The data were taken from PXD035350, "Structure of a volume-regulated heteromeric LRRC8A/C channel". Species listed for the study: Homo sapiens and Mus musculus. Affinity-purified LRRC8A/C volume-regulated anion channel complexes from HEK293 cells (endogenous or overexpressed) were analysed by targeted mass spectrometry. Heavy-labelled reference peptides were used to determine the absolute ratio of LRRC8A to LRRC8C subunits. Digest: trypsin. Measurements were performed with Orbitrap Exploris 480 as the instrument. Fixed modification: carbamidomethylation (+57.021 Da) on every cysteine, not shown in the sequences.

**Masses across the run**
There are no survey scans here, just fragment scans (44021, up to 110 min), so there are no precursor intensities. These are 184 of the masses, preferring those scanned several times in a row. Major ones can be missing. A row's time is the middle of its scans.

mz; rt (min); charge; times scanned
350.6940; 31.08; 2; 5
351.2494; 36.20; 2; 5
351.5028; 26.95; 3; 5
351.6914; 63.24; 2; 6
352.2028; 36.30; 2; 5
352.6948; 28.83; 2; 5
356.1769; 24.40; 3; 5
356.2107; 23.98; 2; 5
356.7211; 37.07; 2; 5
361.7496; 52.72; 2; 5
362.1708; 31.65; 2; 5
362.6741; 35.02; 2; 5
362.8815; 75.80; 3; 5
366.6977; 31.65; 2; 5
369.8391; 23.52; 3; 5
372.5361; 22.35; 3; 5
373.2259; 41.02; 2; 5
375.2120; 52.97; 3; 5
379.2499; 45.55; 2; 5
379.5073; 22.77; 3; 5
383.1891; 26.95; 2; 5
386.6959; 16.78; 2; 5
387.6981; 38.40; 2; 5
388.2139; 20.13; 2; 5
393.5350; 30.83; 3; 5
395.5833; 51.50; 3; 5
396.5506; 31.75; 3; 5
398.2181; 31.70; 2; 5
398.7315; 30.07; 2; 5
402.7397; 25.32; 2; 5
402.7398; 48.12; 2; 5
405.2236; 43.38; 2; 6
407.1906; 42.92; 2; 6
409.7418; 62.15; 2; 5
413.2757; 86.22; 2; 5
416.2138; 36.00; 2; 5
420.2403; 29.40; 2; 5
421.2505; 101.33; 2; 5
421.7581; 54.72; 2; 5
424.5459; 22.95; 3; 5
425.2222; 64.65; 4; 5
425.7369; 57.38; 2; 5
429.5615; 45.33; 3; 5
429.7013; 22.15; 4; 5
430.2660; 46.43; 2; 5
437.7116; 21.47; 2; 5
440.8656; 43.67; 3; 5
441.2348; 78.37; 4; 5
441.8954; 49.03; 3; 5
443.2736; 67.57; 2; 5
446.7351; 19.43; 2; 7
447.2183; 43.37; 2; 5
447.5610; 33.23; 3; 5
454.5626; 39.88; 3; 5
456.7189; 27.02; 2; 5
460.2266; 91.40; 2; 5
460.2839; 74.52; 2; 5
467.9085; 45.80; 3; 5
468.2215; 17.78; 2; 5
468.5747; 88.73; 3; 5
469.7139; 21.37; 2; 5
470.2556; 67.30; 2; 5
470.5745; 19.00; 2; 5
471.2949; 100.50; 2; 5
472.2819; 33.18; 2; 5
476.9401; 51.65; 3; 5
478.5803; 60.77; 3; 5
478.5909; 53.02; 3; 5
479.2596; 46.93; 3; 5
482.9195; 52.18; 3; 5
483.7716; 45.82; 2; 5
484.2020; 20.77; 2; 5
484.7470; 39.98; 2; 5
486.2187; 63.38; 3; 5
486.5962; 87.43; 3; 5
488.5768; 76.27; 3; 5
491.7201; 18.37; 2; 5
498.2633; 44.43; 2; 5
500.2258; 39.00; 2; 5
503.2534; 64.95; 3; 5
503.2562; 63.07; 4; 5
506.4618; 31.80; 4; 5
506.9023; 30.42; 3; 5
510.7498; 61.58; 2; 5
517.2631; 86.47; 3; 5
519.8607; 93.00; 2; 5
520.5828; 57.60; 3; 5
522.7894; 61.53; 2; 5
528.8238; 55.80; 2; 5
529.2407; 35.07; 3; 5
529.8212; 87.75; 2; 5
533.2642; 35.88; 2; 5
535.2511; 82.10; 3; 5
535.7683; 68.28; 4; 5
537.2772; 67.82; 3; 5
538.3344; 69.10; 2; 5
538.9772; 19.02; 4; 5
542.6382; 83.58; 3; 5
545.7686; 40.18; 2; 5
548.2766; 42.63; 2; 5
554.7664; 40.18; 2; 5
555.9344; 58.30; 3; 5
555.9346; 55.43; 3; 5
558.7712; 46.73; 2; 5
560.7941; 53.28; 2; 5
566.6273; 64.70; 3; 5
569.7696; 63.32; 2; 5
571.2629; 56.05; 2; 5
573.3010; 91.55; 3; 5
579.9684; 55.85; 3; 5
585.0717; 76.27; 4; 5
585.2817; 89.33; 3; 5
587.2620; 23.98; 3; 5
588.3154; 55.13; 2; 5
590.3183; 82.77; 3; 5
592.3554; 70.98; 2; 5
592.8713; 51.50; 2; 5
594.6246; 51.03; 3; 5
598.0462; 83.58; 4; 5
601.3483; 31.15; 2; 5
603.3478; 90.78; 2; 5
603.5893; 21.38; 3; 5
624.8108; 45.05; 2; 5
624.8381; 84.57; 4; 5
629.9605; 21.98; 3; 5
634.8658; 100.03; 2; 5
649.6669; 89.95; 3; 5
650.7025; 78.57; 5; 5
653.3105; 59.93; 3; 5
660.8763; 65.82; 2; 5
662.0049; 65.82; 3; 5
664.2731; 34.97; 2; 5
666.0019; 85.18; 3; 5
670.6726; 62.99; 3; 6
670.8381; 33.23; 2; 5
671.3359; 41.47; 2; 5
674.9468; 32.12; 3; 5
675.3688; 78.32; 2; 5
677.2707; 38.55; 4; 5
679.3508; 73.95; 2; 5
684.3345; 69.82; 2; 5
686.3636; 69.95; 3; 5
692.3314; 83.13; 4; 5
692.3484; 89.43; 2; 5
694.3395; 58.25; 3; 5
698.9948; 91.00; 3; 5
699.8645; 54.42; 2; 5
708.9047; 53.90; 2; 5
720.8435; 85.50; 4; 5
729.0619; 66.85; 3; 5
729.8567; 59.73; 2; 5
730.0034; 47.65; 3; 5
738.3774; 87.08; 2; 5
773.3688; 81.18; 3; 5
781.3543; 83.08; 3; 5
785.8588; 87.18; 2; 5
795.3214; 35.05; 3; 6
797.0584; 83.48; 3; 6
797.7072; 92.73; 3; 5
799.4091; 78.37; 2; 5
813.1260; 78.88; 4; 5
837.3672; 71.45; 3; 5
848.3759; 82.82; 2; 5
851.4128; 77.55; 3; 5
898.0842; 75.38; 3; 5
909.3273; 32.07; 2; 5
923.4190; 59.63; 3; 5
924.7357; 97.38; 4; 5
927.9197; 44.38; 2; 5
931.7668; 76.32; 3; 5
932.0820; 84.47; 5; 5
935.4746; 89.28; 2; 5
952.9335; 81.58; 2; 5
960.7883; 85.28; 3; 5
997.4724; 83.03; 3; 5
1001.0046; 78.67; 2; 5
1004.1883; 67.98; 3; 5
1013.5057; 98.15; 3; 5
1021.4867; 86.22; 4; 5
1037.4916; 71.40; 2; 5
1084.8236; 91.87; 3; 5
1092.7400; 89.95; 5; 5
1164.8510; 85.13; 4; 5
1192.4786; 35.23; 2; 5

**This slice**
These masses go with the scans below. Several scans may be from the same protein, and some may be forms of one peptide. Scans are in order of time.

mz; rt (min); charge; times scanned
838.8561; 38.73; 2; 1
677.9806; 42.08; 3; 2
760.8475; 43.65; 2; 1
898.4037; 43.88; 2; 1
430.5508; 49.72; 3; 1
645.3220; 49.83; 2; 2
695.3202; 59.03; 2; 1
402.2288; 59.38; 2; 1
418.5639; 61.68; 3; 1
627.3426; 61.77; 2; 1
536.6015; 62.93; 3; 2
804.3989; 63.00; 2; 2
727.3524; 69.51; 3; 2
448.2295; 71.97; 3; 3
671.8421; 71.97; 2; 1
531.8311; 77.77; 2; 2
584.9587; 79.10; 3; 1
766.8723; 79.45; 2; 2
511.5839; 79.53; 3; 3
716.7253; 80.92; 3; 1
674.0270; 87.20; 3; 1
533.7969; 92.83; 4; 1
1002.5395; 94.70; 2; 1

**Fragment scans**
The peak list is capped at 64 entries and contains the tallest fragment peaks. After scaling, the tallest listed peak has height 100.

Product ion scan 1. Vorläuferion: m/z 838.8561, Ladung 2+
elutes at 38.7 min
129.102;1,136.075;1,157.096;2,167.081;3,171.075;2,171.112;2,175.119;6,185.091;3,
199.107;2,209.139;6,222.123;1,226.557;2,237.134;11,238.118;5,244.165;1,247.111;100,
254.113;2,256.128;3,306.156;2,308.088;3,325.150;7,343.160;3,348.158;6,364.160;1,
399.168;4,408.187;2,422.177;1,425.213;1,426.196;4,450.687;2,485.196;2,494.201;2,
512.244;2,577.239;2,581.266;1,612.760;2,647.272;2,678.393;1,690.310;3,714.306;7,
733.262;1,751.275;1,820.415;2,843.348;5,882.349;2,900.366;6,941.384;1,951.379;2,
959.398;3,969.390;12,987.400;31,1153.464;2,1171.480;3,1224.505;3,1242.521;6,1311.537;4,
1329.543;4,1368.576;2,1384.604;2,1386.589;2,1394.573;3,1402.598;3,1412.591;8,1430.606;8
Best hit: HVSTSSDEGSPSASTPM (0.99)
Protein: Volume-regulated anion channel subunit LRRC8D (LRRC8D, Q7L1W4)
Marked peaks: y2+ 247.111, b10+ 987.400, b10-H2O+ 969.390, b2+ 237.134, b15-H2O+ 1412.591, b15+ 1430.606, b7+ 714.306, b13+ 1242.521, b9+ 900.366, y3+ 348.158, a2+ 209.139, b8+ 843.348, int. PSA-H2O 238.118, b14+ 1329.543, b14-H2O+ 1311.537, b13-H2O+ 1224.505, int. SP-H2O 167.081, int. SP 185.091, y7+ 690.310, int. PSA 256.128, b12+ 1171.480, a15+ 1402.598, a10+ 959.398, int. SPSA 343.160, b12-H2O+ 1153.464, int. TP 199.107, b9++ 450.687, b10-H2O++ 485.196, int. SP-CO 157.096, b5+ 512.244, b9-H2O+ 882.349, int. TP-CO 171.112, b13-H2O++ 612.760, b12-H2O++ 577.239, b10++ 494.201, b3-H2O+ 306.156, b6-H2O+ 581.266, b8++ 422.177, b4+ 425.213

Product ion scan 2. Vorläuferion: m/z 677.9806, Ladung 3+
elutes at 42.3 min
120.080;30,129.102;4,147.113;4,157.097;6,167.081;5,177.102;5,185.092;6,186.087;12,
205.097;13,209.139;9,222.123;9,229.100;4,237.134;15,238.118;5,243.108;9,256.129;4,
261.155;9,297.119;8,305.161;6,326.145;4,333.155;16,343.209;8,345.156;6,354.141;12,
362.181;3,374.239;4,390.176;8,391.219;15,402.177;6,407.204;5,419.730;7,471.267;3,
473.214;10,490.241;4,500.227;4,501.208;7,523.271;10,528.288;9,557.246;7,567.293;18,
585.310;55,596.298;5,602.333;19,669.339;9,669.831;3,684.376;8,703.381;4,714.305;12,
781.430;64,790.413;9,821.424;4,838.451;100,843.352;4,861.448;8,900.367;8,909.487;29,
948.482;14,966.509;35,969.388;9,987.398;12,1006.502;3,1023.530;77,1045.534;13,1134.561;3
Compared with scan 1, the neutral mass is about 355.22 Da heavier. The peaks in common include that scan's b2+, b7+, b8+, b9+ and b10+. Moved by the same mass: scan 1's y2+ to 602.333 (y5+ here), y3+ to 703.381 (y6+ here), y7+ to 1045.534 (y10+ here).
Best hit: HVSTSSDEGSPSASTPMINK (0.99)
Protein: Volume-regulated anion channel subunit LRRC8D (LRRC8D, Q7L1W4)
Marked peaks: y5-NH3+ 585.310, y5+ 602.333, b2+ 237.134, y9+ 948.482, y10+ 1045.534, b7+ 714.305, b10+ 987.398, y10++ 523.271, y2+ 261.155, b10-H2O+ 969.388, y7+ 790.413, a2+ 209.139, b9+ 900.367, y8+ 861.448, int. PSA-H2O 238.118, b4-H2O+ 407.204, y3+ 374.239, y1-H2O+ 129.102, y6+ 703.381, b8+ 843.352, int. PSA 256.129, y1+ 147.113

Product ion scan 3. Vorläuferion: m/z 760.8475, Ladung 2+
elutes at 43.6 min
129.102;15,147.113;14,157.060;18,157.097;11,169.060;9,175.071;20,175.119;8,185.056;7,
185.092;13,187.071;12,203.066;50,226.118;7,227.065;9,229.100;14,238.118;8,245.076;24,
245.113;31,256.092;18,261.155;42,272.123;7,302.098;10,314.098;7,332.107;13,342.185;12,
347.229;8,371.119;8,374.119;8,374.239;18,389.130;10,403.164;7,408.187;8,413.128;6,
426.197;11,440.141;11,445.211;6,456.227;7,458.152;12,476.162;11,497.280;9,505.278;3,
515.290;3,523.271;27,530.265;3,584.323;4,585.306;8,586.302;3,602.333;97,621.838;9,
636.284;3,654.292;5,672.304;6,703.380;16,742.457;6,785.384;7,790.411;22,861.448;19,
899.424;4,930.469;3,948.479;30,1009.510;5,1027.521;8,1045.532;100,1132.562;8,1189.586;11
Compared with scan 2, the neutral mass is about 511.24 Da lighter. The peaks in common include that scan's y3+, y5+, y6+, y7+, y8+, y9+, y10+ and y10++. Shifted by that mass: scan 2's b7+ to 203.066 (b2+ here), b8+ to 332.107 (b3+ here), b9+ to 389.130 (b4+ here), b10+ to 476.162 (b5+ here).
Best hit: SDEGSPSASTPMINK (0.99)
Protein: Volume-regulated anion channel subunit LRRC8D (LRRC8D, Q7L1W4)
Marked peaks: y10+ 1045.532, y5+ 602.333, b2+ 203.066, y2+ 261.155, y9+ 948.479, y10++ 523.271, int. DE 245.076, y7+ 790.411, a2+ 175.071, y8+ 861.448, y3+ 374.239, y6+ 703.380, y1-H2O+ 129.102, y1+ 147.113, int. PM 229.100, int. SP 185.092, b3+ 332.107, b5-H2O+ 458.152, int. PMI 342.185, int. EG 187.071, y12+ 1189.586, b5+ 476.162, int. SP-CO 157.097, b4+ 389.130, int. DEG 302.098, int. EG-H2O 169.060, int. DE-H2O 227.065, y5-NH3+ 585.306, y10-H2O+ 1027.521, b4-H2O+ 371.119, y11+ 1132.562, b3-H2O+ 314.098, int. PMIN 456.227, int. SPS 272.123, b2-H2O+ 185.056, y4+ 505.278, y9-H2O+ 930.469

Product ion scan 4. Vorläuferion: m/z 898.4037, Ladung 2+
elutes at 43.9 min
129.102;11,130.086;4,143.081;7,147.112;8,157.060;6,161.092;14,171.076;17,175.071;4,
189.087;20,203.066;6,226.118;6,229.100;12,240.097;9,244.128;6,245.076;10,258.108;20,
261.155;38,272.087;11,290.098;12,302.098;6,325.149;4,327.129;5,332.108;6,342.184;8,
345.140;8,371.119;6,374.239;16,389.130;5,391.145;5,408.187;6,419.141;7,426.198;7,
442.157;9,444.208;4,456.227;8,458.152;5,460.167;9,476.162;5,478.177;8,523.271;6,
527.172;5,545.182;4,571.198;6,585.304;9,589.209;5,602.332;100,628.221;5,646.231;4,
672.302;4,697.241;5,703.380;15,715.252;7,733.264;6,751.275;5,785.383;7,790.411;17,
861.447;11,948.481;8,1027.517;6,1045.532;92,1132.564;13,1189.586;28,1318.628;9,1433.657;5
Compared with scan 2, this peptide measures about 236.13 Da lighter. The peaks in common include that scan's y3+, y5+, y6+, y7+, y8+, y9+, y10+ and y10++. Shifted by that mass: scan 2's b7+ to 478.177 (b5+ here), b10+ to 751.275 (b8+ here).
Best hit: STSSDEGSPSASTPMINK (0.99)
Protein: Volume-regulated anion channel subunit LRRC8D (LRRC8D, Q7L1W4)
Marked peaks: y5+ 602.332, y10+ 1045.532, y2+ 261.155, y12+ 1189.586, b2+ 189.087, b3-H2O+ 258.108, y7+ 790.411, b2-H2O+ 171.076, y3+ 374.239, y6+ 703.380, a2+ 161.092, y11+ 1132.564, int. PM 229.100, int. SSD 290.098, y8+ 861.447, y1-H2O+ 129.102, int. SSD-H2O 272.087, int. DE 245.076, y13+ 1318.628, y5-NH3+ 585.304, b5-H2O+ 460.167, y1+ 147.112, b4-H2O+ 345.140, y9+ 948.481, int. PMIN 456.227, int. PMI 342.184, b5+ 478.177, int. SSDE 419.141, int. SS-H2O 157.060, int. SDE 332.108, int. DEG 302.098, int. SD 203.066, y10++ 523.271, y10-H2O+ 1027.517, y2-NH3+ 244.128, b8-H2O+ 733.264, y14+ 1433.657, int. TSSD 391.145, int. SDEG 389.130, b6-H2O+ 589.209, b8+ 751.275, b7-H2O+ 646.231, int. SS 175.071, int. PSAST 444.208, y1-NH3+ 130.086

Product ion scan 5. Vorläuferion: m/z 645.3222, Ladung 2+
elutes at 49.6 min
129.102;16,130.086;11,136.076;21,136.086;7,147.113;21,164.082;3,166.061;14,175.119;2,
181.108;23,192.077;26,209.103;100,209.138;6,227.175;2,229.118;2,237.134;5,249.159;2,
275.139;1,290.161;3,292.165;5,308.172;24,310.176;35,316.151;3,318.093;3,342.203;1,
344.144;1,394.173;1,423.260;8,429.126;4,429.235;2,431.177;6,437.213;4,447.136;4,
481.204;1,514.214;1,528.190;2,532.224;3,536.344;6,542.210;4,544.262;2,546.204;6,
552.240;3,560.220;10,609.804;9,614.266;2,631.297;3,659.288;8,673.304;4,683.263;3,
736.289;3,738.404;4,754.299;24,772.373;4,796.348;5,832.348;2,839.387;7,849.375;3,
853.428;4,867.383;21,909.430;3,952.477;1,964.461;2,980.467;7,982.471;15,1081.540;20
Best hit: AHVEDSDLIYK (0.99)
Protein: Volume-regulated anion channel subunit LRRC8D (LRRC8D, Q7L1W4)
Marked peaks: b2+ 209.103, y2+ 310.176, b3+ 308.172, b7+ 754.299, a2+ 181.108, b8+ 867.383, imm. Y 136.076, y1+ 147.113, y9+ 1081.540, y1-H2O+ 129.102, y8+ 982.471, y1-NH3+ 130.086, y10++ 609.804, y3+ 423.260, a8+ 839.387, b9+ 980.467, y4+ 536.344, int. VEDS 431.177, int. HV-CO 209.138, int. HV 237.134, y2-H2O+ 292.165, y7+ 853.428, y6+ 738.404, b4+ 437.213, int. EDSD 447.136, b5+ 552.240, int. SDL 316.151, b7-H2O+ 736.289, b3-H2O+ 290.161, b8-H2O+ 849.375, int. DSD 318.093, y8-H2O+ 964.461, int. VE 229.118, int. SDLI 429.235, int. LI 227.175, a9+ 952.477, int. HVED 481.204, int. VED 344.144, int. DLI 342.203

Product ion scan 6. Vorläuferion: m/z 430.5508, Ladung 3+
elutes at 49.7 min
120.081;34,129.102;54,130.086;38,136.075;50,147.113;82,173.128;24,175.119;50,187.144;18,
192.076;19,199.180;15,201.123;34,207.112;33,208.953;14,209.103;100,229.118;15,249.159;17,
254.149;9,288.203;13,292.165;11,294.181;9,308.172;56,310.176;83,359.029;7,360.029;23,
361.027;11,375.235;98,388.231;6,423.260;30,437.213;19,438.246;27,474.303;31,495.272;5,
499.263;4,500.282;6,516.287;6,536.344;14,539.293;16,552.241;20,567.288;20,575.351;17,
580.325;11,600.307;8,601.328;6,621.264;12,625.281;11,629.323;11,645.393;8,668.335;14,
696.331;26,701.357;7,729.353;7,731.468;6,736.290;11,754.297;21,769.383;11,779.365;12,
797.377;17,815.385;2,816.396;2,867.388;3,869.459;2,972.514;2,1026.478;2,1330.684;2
The same neutral mass as scan 5, at another charge and at about the same time. Recurring here: scan 5's b4+, b5+, b7+, b8+, y1+, y2+, y3+ and y4+.
Best hit: AHVEDSDLIYK (0.99)
Protein: Volume-regulated anion channel subunit LRRC8D (LRRC8D, Q7L1W4)
Marked peaks: b2+ 209.103, y2+ 310.176, y1+ 147.113, b3+ 308.172, y1-H2O+ 129.102, imm. Y 136.075, y1-NH3+ 130.086, y3+ 423.260, b7+ 754.297, b5+ 552.241, b4+ 437.213, y4+ 536.344, b6-H2O+ 621.264, y2-H2O+ 292.165, b7-H2O+ 736.290, b8+ 867.388
Likely interfering peptide: EGIREETVSLR, charge 3, m/z 430.23; its peaks: y1+ 175.119, y2+ 288.203, y3+ 375.235, y4+ 474.303, y5+ 575.351, b7+ 815.385

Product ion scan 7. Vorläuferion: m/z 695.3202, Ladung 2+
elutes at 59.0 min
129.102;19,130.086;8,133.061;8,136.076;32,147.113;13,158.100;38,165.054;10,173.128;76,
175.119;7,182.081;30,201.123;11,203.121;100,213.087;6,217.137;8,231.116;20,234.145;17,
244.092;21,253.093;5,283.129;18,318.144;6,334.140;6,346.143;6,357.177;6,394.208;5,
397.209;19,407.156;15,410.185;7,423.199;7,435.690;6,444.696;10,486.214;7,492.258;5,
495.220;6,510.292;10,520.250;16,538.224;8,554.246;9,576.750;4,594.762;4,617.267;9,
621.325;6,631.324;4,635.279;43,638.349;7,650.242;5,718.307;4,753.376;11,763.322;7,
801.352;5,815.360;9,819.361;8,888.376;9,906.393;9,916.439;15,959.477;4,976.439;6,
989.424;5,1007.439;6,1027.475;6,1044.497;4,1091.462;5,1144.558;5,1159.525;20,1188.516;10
Best hit: MVDQYDQLYSK (0.99)
Protein: Volume-regulated anion channel subunit LRRC8D (LRRC8D, Q7L1W4)
Marked peaks: a2+ 203.121, imm. Y 136.076, y9+ 1159.525, b2+ 231.116, y1-H2O+ 129.102, y3+ 397.209, y2+ 234.145, y7+ 916.439, int. DQY 407.156, y1+ 147.113, y6+ 753.376, y4+ 510.292, y1-NH3+ 130.086, y5+ 638.349, y8-NH3+ 1027.475, b3+ 346.143, y5-NH3+ 621.325, int. DQL 357.177, a3+ 318.144, y8+ 1044.497

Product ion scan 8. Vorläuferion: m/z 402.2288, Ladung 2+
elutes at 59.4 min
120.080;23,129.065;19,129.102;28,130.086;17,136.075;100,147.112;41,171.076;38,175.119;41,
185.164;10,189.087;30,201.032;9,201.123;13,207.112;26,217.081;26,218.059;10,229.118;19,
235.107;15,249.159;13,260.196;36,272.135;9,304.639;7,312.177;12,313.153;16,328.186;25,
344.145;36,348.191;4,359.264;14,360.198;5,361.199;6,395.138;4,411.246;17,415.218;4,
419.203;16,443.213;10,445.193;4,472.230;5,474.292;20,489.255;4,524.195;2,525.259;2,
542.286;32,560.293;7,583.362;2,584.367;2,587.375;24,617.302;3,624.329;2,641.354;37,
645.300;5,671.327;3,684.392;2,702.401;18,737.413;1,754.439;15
Best hit: TDLDVLK (0.99)
Protein: Volume-regulated anion channel subunit LRRC8D (LRRC8D, Q7L1W4)
Marked peaks: y1+ 147.112, int. DLD 344.145, y2+ 260.196, a2+ 189.087, y1-H2O+ 129.102, b2+ 217.081, int. LDV 328.186, y5+ 587.375, y4+ 474.292, y6+ 702.401, y1-NH3+ 130.086, y3+ 359.264, int. DLDV 443.213, b4+ 445.193, y6-H2O+ 684.392

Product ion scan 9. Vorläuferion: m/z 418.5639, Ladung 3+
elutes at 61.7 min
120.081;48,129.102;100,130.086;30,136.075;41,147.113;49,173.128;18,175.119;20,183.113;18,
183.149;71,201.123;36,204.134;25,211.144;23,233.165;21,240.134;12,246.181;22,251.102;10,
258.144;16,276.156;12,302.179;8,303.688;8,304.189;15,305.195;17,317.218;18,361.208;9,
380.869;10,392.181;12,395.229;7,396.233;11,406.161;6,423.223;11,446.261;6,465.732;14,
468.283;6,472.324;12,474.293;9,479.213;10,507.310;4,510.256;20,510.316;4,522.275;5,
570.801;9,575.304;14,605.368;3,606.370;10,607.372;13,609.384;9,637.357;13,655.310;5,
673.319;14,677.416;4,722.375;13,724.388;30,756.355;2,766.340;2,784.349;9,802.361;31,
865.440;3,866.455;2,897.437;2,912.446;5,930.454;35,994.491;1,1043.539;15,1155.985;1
Best hit: IPLKEYSFEK (0.99)
Protein: Volume-regulated anion channel subunit LRRC8D (LRRC8D, Q7L1W4)
Marked peaks: y1-H2O+ 129.102, a2+ 183.149, y1+ 147.113, imm. F 120.081, imm. Y 136.075, y7+ 930.454, y6+ 802.361, y1-NH3+ 130.086, b2+ 211.144, y4+ 510.256, y2-H2O+ 258.144, y8+ 1043.539, y5+ 673.319, y7++ 465.732, y2+ 276.156, y3+ 423.223, int. YS 251.102, y9+++ 380.869, y6-H2O+ 784.349, y9++ 570.801, int. PLKE 468.283, y7-H2O+ 912.446, y8++ 522.275, y5-H2O+ 655.310

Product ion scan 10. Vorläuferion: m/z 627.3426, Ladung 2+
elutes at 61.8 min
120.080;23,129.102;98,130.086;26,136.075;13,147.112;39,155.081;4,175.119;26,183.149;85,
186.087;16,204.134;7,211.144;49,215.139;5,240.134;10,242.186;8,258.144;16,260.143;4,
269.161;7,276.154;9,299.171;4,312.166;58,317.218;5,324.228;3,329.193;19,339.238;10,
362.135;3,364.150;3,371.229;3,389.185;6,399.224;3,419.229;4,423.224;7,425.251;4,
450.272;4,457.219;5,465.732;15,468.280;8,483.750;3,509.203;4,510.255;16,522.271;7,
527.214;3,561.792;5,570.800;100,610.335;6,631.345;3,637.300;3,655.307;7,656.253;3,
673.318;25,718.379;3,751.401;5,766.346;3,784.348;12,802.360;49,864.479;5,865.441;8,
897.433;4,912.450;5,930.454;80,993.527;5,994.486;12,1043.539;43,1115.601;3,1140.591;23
The same neutral mass as scan 9, at another charge and at about the same time. Recurring here: that scan's y4+, y5+, y6+, y7+, y7++, y8+, y8++ and y9++.
Best hit: IPLKEYSFEK (0.99)
Protein: Volume-regulated anion channel subunit LRRC8D (LRRC8D, Q7L1W4)
Marked peaks: y9++ 570.800, y1-H2O+ 129.102, a2+ 183.149, y7+ 930.454, y6+ 802.360, b2+ 211.144, y8+ 1043.539, y1+ 147.112, y1-NH3+ 130.086, y5+ 673.318, y9+ 1140.591, imm. F 120.080, y4+ 510.255, y2-H2O+ 258.144, y7++ 465.732, imm. Y 136.075, y6-H2O+ 784.348, int. PLK 339.238, y2+ 276.154, int. LK 242.186, int. PLKE 468.280, y3+ 423.224, y8++ 522.271, y5-H2O+ 655.307, y7-H2O+ 912.450, y9-H2O++ 561.792, y7-NH3++ 457.219, int. PLKEY 631.345, int. PLKEYS 718.379, b3+ 324.228, int. LKE 371.229, int. EYSF 527.214, int. SFE 364.150

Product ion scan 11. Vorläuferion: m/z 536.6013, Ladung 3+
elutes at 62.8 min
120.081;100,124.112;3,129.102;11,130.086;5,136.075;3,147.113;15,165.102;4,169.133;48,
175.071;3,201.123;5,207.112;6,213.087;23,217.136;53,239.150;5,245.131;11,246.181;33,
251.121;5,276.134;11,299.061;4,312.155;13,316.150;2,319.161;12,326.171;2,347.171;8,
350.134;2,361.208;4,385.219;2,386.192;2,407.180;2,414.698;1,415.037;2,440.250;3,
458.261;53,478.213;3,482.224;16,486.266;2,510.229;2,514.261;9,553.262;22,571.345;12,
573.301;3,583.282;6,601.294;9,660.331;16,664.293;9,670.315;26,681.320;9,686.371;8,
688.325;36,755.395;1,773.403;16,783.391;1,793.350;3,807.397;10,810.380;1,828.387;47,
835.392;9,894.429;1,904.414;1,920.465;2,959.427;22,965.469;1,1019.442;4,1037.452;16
Best hit: VREESSFSDIPDVK (0.99)
Protein: Volume-regulated anion channel subunit LRRC8D (LRRC8D, Q7L1W4)
Marked peaks: b2-NH3++ 120.081, y4+ 458.261, b6+ 688.325, y2+ 246.181, b6-H2O+ 670.315, int. PD 213.087, b9+ 1037.452, a6+ 660.331, y7+ 773.403, y1+ 147.113, int. PDV 312.155, y5+ 571.345, y1-H2O+ 129.102, a7+ 807.397, b5+ 601.294, b7+ 835.392, b4+ 514.261, y6+ 686.371, b5-H2O+ 583.282, y1-NH3+ 130.086, b2-NH3+ 239.150, y3+ 361.208, b9-H2O+ 1019.442, y4-H2O+ 440.250, a5+ 573.301, int. SS 175.071, a4+ 486.266, int. FSD 350.134, int. SDI 316.150, y8+ 920.465, b3+ 385.219, int. DIP 326.171, b9-H2O++ 510.229, y7-H2O+ 755.395, b8-H2O+ 904.414

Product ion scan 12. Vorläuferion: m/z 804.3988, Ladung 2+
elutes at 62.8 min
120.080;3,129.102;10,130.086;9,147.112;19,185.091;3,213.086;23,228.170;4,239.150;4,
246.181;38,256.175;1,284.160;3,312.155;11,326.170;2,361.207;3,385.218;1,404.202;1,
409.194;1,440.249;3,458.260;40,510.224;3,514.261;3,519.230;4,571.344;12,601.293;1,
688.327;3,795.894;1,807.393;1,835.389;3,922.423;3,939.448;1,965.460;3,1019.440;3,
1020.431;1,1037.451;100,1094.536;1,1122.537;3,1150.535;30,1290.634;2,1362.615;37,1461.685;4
The same neutral mass as scan 11, in a different charge state and at about the same time. Recurring here: scan 11's b6+, b7+, b9+, y1+, y2+, y3+, y4+ and y5+.
Best hit: VREESSFSDIPDVK (0.99)
Protein: Volume-regulated anion channel subunit LRRC8D (LRRC8D, Q7L1W4)
Marked peaks: b9+ 1037.451, y4+ 458.260, y2+ 246.181, b12+ 1362.615, b10+ 1150.535, int. PD 213.086, y1+ 147.112, y5+ 571.344, int. PDV 312.155, y1-H2O+ 129.102, y1-NH3+ 130.086, b13+ 1461.685, b9++ 519.230, y2-H2O+ 228.170, b2-NH3+ 239.150, y4-H2O+ 440.249, imm. F 120.080, b4+ 514.261, b6+ 688.327, a10+ 1122.537, y3+ 361.207, b9-H2O++ 510.224, b7+ 835.389, b8+ 922.423, b9-H2O+ 1019.440, int. PD-CO 185.091, int. DIP 326.170, b9-NH3+ 1020.431, b5+ 601.293, a7+ 807.393, b7-H2O++ 409.194, b2+ 256.175, b3+ 385.218, y10+ 1094.536

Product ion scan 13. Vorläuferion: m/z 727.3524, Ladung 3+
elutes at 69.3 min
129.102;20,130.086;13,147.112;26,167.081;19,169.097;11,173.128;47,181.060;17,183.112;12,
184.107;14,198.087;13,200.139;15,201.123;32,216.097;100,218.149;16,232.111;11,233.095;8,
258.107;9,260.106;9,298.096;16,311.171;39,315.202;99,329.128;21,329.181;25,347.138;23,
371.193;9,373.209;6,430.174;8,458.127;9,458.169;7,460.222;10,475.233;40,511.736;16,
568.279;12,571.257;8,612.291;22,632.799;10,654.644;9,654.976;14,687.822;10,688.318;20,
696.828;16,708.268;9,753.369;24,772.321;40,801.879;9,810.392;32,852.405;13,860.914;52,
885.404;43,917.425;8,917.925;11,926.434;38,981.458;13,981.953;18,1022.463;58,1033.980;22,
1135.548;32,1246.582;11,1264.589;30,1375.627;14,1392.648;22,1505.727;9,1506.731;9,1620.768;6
Best hit: ISQMTNLQELHLCHCPAK (0.99)
Protein: Volume-regulated anion channel subunit LRRC8D (LRRC8D, Q7L1W4)
Marked peaks: int. SQ 216.097, y3+ 315.202, y8+ 1022.463, y14++ 860.914, a2+ 173.128, y7+ 885.404, y4+ 475.233, y6+ 772.321, b3-H2O+ 311.171, y15++ 926.434, y13++ 810.392, b2+ 201.123, y9+ 1135.548, y10+ 1264.589, y1+ 147.112, b3+ 329.181, y12++ 753.369, int. SQM 347.138, y11+ 1392.648, y17++ 1033.980, y5+ 612.291, int. CPA 329.128, y11-NH3++ 688.318, y1-H2O+ 129.102, b16++ 981.953, y8++ 511.736, y2+ 218.149, int. CH 298.096, y11++ 696.828, y2-H2O+ 200.139, y11-NH3+ 1375.627, y16-H2O++ 981.458, y14-NH3++ 852.405, y1-NH3+ 130.086, int. SQ-H2O 198.087, y9++ 568.279, b2-H2O+ 183.112, y15-NH3++ 917.925, int. QM-CO 232.111, y10-H2O+ 1246.582, int. PA 169.097, y10++ 632.799, b4+ 460.222, y11-H2O++ 687.822, y12+ isotope 1506.731, y13-NH3++ 801.879, int. CHC 458.127, int. QM 260.106, int. LQE 371.193, y12+ 1505.727, int. QE 258.107, int. MT 233.095, y15-H2O++ 917.425

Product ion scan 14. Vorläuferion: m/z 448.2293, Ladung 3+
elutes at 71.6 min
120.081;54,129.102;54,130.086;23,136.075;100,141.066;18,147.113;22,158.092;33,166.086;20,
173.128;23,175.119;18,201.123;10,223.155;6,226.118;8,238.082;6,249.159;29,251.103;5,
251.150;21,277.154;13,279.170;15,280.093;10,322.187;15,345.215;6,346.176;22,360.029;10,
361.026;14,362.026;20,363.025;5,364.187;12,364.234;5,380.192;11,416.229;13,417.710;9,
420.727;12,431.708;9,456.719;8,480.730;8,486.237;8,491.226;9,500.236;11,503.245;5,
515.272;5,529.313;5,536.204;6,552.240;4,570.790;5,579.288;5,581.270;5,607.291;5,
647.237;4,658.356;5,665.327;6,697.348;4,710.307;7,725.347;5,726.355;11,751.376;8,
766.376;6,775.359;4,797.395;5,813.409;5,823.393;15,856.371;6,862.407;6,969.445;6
Best hit: NAQDKQELHLF (0.95)
Protein: Volume-regulated anion channel subunit LRRC8D (LRRC8D, Q7L1W4)
Marked peaks: imm. F 120.081, a2+ 158.092, y1+ 166.086, y2+ 279.170, y3+ 416.229, y9-NH3++ 570.790, y4+ 529.313, y8++ 515.272, y5+ 658.356

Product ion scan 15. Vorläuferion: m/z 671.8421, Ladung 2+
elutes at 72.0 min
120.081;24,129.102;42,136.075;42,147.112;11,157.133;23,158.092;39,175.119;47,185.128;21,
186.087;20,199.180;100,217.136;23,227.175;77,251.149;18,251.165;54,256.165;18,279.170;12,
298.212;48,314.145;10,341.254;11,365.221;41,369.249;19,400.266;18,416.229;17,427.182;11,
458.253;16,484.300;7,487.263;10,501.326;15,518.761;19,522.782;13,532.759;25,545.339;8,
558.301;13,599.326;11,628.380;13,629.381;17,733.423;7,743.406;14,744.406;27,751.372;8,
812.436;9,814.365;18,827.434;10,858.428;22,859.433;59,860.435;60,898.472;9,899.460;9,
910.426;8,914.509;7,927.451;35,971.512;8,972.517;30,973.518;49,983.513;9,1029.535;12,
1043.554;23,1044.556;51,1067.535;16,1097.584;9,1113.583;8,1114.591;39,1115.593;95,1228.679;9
Best hit: NAQDKQELHLF (0.80)
Protein: Volume-regulated anion channel subunit LRRC8D (LRRC8D, Q7L1W4), if the peptide is right
Marked peaks: a2+ 158.092, b8+ 927.451, b9++ 532.759, imm. F 120.081, b2+ 186.087, b7+ 814.365, y3+ 416.229, y2+ 279.170, y8+ 1029.535, b3+ 314.145, a8+ 899.460, b8-NH3+ 910.426, y7+ 914.509

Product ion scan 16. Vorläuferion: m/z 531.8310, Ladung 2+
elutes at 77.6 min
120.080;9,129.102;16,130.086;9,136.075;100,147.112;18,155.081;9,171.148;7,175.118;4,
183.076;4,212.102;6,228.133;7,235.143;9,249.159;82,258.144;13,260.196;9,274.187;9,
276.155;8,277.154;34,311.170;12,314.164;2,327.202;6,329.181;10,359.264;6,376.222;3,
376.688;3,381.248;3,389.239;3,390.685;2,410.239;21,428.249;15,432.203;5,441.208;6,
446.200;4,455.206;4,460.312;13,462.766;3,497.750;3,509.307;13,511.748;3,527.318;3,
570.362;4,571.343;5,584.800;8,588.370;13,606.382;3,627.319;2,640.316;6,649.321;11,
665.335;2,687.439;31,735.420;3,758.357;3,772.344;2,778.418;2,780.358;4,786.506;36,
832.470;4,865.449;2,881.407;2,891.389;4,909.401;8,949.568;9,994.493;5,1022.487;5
Best hit: LYVVQTVIK (0.99)
Protein: Volume-regulated anion channel subunit LRRC8D (LRRC8D, Q7L1W4)
Marked peaks: imm. Y 136.075, a2+ 249.159, y7+ 786.506, b2+ 277.154, y6+ 687.439, y1+ 147.112, y1-H2O+ 129.102, int. VVQT 428.249, y4+ 460.312, y5+ 588.370, int. VQT-H2O 311.170, int. VQT 329.181, y1-NH3+ 130.086, y8+ 949.568, y2+ 260.196, int. VQ 228.133, y3+ 359.264, int. VVQ 327.202, y5-NH3+ 571.343, y5-H2O+ 570.362, b3+ 376.222

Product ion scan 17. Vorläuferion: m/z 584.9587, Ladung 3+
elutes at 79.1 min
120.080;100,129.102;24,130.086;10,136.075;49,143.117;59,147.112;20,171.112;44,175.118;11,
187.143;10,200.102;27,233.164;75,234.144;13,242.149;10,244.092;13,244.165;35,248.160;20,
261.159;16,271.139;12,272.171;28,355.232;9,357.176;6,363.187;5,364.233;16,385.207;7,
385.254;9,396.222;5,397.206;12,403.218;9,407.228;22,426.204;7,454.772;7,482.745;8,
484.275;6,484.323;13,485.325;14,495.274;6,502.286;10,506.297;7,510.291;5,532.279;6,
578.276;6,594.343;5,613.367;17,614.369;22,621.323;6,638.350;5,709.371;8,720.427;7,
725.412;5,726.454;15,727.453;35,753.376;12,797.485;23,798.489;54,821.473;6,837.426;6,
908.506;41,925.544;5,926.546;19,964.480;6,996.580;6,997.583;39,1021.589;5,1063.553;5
Compared with scan 7, the neutral mass is about 363.23 Da heavier. Recurring here: scan 7's y1+, y2+, y3+, y4+, y5+ and y6+. Moved by the same mass: that scan's b2+ to 594.343 (b5+ here), b3+ to 709.371 (b6+ here).
Best hit: LLHMVDQYDQLYSK (0.99)
Protein: Volume-regulated anion channel subunit LRRC8D (LRRC8D, Q7L1W4)
Marked peaks: imm. Y 136.075, y1-H2O+ 129.102, y1+ 147.112, b3+ 364.233, y2+ 234.144, y3+ 397.206, y6+ 753.376, y1-NH3+ 130.086, b6+ 709.371, b4+ 495.274, y5-NH3+ 621.323, b7+ 837.426, y5+ 638.350, y4+ 510.291, b5+ 594.343

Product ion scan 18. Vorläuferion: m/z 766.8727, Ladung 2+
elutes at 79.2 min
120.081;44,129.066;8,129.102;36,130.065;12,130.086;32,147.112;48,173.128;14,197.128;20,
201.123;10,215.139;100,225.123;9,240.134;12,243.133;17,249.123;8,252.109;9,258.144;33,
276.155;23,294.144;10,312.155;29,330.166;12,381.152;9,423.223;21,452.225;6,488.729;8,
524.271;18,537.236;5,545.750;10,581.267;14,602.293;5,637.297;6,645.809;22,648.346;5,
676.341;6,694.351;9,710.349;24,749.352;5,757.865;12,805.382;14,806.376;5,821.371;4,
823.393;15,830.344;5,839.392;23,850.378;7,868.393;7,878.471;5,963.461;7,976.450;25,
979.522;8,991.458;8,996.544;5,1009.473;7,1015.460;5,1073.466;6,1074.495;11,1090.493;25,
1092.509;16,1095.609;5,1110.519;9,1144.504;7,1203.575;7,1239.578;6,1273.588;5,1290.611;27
Best hit: EISLNHEWTFEK (0.99)
Protein: Volume-regulated anion channel subunit LRRC8D (LRRC8D, Q7L1W4)
Marked peaks: a2+ 215.139, y1+ 147.112, imm. F 120.081, y1-H2O+ 129.102, y2-H2O+ 258.144, y1-NH3+ 130.086, b3-H2O+ 312.155, y10+ 1290.611, y7+ 976.450, y8+ 1090.493, y5+ 710.349, y2+ 276.155, y6+ 839.392, y10++ 645.809, y3+ 423.223, y4+ 524.271, b2+ 243.133, b9-H2O+ 1092.509, b7+ 823.393, b7-H2O+ 805.382, int. IS-CO 173.128, b3+ 330.166, precursor-H2O++ 757.865, int. IS 201.123, y8++ 545.750, int. NHE 381.152, b9+ 1110.519, b2-H2O+ 225.123, int. NH 252.109, b6+ 694.351, b8-H2O+ 991.458, y7++ 488.729, int. TF 249.123, y9+ 1203.575, b8+ 1009.473, b6-H2O+ 676.341, y8-NH3+ 1073.466, y10-NH3++ 637.297, int. SLNH 452.225, b10-H2O+ 1239.578, y10-NH3+ 1273.588, y9++ 602.293, y8-NH3++ 537.236

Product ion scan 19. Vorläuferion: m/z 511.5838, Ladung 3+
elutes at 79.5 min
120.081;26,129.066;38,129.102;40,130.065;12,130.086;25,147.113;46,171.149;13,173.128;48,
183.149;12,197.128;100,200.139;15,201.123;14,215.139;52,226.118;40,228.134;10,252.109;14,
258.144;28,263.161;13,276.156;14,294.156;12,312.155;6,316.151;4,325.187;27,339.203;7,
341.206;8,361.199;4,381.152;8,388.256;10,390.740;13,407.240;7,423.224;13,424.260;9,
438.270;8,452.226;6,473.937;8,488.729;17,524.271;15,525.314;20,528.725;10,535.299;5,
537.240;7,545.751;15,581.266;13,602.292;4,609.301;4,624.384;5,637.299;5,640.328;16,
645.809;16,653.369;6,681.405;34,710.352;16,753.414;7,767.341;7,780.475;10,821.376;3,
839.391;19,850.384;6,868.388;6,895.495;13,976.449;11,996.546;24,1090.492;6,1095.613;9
Same neutral mass as scan 18, in a different charge state and at about the same time. Recurring here: that scan's y5+, y6+, y7+, y7++, y8+, y8++, y9++ and y10++.
Best hit: EISLNHEWTFEK (0.99)
Protein: Volume-regulated anion channel subunit LRRC8D (LRRC8D, Q7L1W4)
Marked peaks: a2+ 215.139, y1+ 147.113, y1-H2O+ 129.102, y2-H2O+ 258.144, imm. F 120.081, y1-NH3+ 130.086, y6+ 839.391, y7++ 488.729, y10++ 645.809, y5+ 710.352, y8++ 545.751, y4+ 524.271, y2+ 276.156, y3+ 423.224, y7+ 976.449, int. NHE 381.152, y8-NH3++ 537.240, y8+ 1090.492, int. SLNH 452.226, b3-H2O+ 312.155, y10-NH3++ 637.299, y9++ 602.292, y6-H2O+ 821.376
Likely interfering peptide: LPQVVTDVGVHLQK, charge 3, m/z 511.63; its peaks: b3+ 339.203, y3+ 388.256, b4+ 438.270, y4+ 525.314, y5+ 624.384, y6+ 681.405, b7+ 753.414, y7+ 780.475, y8+ 895.495, y9+ 996.546, y10+ 1095.613

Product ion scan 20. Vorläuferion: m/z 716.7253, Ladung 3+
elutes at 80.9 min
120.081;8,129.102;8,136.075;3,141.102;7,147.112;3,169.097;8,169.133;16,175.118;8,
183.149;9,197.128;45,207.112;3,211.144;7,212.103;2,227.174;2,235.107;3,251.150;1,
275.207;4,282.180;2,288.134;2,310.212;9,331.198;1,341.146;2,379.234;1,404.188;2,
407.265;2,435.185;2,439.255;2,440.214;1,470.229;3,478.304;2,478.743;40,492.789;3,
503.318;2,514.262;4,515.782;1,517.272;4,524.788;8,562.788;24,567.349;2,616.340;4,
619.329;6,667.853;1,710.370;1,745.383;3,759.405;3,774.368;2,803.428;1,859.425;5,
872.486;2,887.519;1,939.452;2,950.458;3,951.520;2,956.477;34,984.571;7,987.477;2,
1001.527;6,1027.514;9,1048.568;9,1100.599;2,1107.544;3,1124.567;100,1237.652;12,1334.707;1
Best hit: FSAEKPVIEVPSM(ox)TILDKK (0.90)
Protein: Volume-regulated anion channel subunit LRRC8D (LRRC8D, Q7L1W4)
Marked peaks: y9+ 1048.568, imm. F 120.081, y9++ 524.788, y1-H2O+ 129.102, y9-CH4SO+ 984.571, b9+ 1001.527, y2+ 275.207, a2+ 207.112, b7+ 759.405, y1+ 147.112, y9-CH4SO++ 492.789, b2+ 235.107, b8+ 872.486, y8+ 951.520, b4+ 435.185, b10+ 1100.599, y4+ 503.318, b3-H2O+ 288.134, y8-CH4SO+ 887.519, y9-H2O++ 515.782
Likely interfering peptide: VPIPAPNEVLNDR, charge 2, m/z 717.39; its peaks: y1+ 175.118, b2+ 197.128, b3+ 310.212, y3+ 404.188, b4+ 407.265, b5+ 478.304, y4+ 517.272, y5+ 616.340, y6+ 745.383, y7+ 859.425, y8+ 956.477, y9+ 1027.514, y10+ 1124.567, y11+ 1237.652, y12+ 1334.707

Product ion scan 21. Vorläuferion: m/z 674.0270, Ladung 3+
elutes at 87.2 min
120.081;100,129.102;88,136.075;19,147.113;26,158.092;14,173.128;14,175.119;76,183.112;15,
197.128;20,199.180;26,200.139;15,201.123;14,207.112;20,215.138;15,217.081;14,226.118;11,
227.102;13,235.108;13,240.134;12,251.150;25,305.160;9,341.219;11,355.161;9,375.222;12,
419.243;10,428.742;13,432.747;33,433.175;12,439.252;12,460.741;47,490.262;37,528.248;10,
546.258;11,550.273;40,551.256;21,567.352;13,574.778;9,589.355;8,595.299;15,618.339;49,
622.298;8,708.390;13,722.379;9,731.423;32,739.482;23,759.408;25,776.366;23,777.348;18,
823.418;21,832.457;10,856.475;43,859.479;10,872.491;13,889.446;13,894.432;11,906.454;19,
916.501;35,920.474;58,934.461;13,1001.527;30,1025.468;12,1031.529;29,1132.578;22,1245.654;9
Compared with scan 20, the neutral mass is about 128.09 Da lighter. Shared peaks include that scan's b2+, b7+, b8+, b9+ and y1+. Shifted by that mass, divided by the ion's charge: scan 20's y4+ to 375.222 (y3+ here), y8+ to 823.418 (y7+ here), y9+ to 920.474 (y8+ here), y9++ to 460.741 (y8++ here).
Best hit: FSAEKPVIEVPSM(ox)TILDK (0.99)
Protein: Volume-regulated anion channel subunit LRRC8D (LRRC8D, Q7L1W4)
Marked peaks: imm. F 120.081, y1-H2O+ 129.102, y8+ 920.474, y8++ 460.741, y8-CH4SO+ 856.475, b9+ 1001.527, y1+ 147.113, b7+ 759.408, y7+ 823.418, a2+ 207.112, y8-CH4SO++ 428.742, b8+ 872.491, b2+ 235.108, y3+ 375.222, int. PSM(ox)T 433.175, int. PVIE 439.252, b5-NH3+ 546.258, y5+ 589.355
Likely interfering peptide: IHNANPELTDGQIQAMLR, charge 3, m/z 674.34; its peaks: y1+ 175.119, b2+ 251.150, y3+ 419.243, b5+ 550.273, y5+ 618.339, y6+ 731.423, b7+ 776.366, y7+ 859.479, b8+ 889.446, y8+ 916.501, y9+ 1031.529, y10+ 1132.578, y11+ 1245.654

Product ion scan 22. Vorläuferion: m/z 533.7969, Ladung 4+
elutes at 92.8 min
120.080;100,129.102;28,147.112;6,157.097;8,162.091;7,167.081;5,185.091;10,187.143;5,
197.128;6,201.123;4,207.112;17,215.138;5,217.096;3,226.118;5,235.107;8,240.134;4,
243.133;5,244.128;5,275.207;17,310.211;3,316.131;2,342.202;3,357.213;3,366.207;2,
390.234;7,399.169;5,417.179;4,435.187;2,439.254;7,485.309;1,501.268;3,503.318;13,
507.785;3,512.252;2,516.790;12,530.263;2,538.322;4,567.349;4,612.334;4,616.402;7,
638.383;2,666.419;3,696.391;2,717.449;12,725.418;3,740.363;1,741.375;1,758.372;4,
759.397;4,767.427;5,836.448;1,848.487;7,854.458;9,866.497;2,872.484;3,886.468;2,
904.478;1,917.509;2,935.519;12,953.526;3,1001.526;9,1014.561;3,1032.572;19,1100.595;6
Compared with scan 20, this peptide measures about 16.00 Da lighter. The peaks in common include that scan's b4+, b7+, b8+, b9+, b10+, y1+, y2+ and y4+. Shifted by that mass, divided by the ion's charge: that scan's y8+ to 935.519, y9+ to 1032.572, y9++ to 516.790.
Best hit: FSAEKPVIEVPSMTILDKK (0.99)
Protein: Volume-regulated anion channel subunit LRRC8D (LRRC8D, Q7L1W4)
Marked peaks: imm. F 120.080, y1-H2O+ 129.102, y9+ 1032.572, a2+ 207.112, y2+ 275.207, y4+ 503.318, y9++ 516.790, y8+ 935.519, y6+ 717.449, int. PS 185.091, b9+ 1001.526, b2+ 235.107, int. PS-CO 157.097, y5+ 616.402, int. PVIE 439.254, y3+ 390.234, y7+ 848.487, b10+ 1100.595, y1+ 147.112, int. PV 197.128, int. PS-H2O 167.081, int. DK 244.128, int. TI-CO 187.143, int. IE 243.133, int. TI 215.138, b7+ 759.397, b4-H2O+ 417.179, int. PVIEV 538.322, b2-H2O+ 217.096, y9-H2O+ 1014.561, b9++ 501.268, int. PVI 310.211, b8+ 872.484, int. VIE 342.202, y9-H2O++ 507.785, int. LDK 357.213, b4+ 435.187, int. PSMTI 530.263, int. PSM 316.131, y8-H2O+ 917.509, y4-H2O+ 485.309

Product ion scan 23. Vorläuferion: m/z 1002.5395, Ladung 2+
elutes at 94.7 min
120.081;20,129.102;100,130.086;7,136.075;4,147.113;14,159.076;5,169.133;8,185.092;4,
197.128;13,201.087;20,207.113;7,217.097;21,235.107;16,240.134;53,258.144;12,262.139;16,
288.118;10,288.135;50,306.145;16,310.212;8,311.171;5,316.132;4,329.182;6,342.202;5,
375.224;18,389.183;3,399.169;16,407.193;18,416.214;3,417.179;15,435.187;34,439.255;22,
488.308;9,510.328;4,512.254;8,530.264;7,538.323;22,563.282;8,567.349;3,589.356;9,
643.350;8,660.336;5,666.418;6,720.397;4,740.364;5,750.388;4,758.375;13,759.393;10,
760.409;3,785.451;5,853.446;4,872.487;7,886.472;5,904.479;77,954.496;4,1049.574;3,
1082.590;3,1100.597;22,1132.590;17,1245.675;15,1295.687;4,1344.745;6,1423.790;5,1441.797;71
Against scan 21, this peptide measures about 15.99 Da lighter. Shared peaks include that scan's b2+, b8+, y1+, y3+ and y5+. Shifted by that mass: scan 21's y8+ to 904.479.
Best hit: FSAEKPVIEVPSMTILDK (0.99)
Protein: Volume-regulated anion channel subunit LRRC8D (LRRC8D, Q7L1W4)
Marked peaks: y1-H2O+ 129.102, y8+ 904.479, y13+ 1441.797, int. EK-H2O 240.134, b3-H2O+ 288.135, b4+ 435.187, int. PVIE 439.255, int. PVIEV 538.323, b10+ 1100.597, b2-H2O+ 217.097, int. AE 201.087, imm. F 120.081, a4+ 407.193, y3+ 375.224, y10+ 1132.590, y2+ 262.139, b3+ 306.145, b2+ 235.107, y11+ 1245.675, b4-H2O+ 417.179, y1+ 147.113, int. PV 197.128, int. EK 258.144, int. SAE 288.118, y5+ 589.356, y4+ 488.308, b5+ 563.282, int. PV-CO 169.133, int. PVI 310.212, int. PSMTIL 643.350, int. PSMTI 530.264, a2+ 207.113, y1-NH3+ 130.086, b8+ 872.487, int. AEK 329.182, y12+ 1344.745, y14++ 785.451, y8-H2O+ 886.472, int. VIE 342.202, b6+ 660.336, int. SA 159.076, int. AEK-H2O 311.171, y13-H2O+ 1423.790, int. PS 185.092, y6+ 720.397, int. PSM 316.132, int. SAEK 416.214, b10-H2O+ 1082.590

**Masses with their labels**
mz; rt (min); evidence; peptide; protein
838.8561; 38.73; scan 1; HVSTSSDEGSPSASTPM; LRRC8D
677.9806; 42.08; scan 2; HVSTSSDEGSPSASTPMINK; LRRC8D
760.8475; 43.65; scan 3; SDEGSPSASTPMINK; LRRC8D
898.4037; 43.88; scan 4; STSSDEGSPSASTPMINK; LRRC8D
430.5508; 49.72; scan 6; AHVEDSDLIYK; LRRC8D
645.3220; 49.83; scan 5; AHVEDSDLIYK; LRRC8D
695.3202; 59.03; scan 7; MVDQYDQLYSK; LRRC8D
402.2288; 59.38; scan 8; TDLDVLK; LRRC8D
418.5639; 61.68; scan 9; IPLKEYSFEK; LRRC8D
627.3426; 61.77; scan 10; IPLKEYSFEK; LRRC8D
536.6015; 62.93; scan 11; VREESSFSDIPDVK; LRRC8D
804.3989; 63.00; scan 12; VREESSFSDIPDVK; LRRC8D
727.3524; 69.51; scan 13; ISQMTNLQELHLCHCPAK; LRRC8D
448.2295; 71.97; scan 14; NAQDKQELHLF; LRRC8D
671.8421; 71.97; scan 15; NAQDKQELHLF (uncertain); LRRC8D, if the peptide is right
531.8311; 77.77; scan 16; LYVVQTVIK; LRRC8D
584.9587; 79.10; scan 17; LLHMVDQYDQLYSK; LRRC8D
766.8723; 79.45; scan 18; EISLNHEWTFEK; LRRC8D
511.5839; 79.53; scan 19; EISLNHEWTFEK; LRRC8D
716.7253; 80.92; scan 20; FSAEKPVIEVPSM(ox)TILDKK; LRRC8D
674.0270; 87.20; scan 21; FSAEKPVIEVPSM(ox)TILDK; LRRC8D
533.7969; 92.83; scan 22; FSAEKPVIEVPSMTILDKK; LRRC8D
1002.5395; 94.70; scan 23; FSAEKPVIEVPSMTILDK; LRRC8D

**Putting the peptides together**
- Scans 1, 2, 3, 4, 5, 6, 7, 8, 9, 10, 11, 12, 13, 14, 16, 17, 18, 19, 20, 21, 22 and 23: 16 peptides of Volume-regulated anion channel subunit LRRC8D (LRRC8D, Q7L1W4). These scans cover residues 237-256, 261-279, 296-315, 390-413, 419-432, 448-459, 467-477, 490-496 and 509-526 of its 858 residues. Scan 15 may belong here too.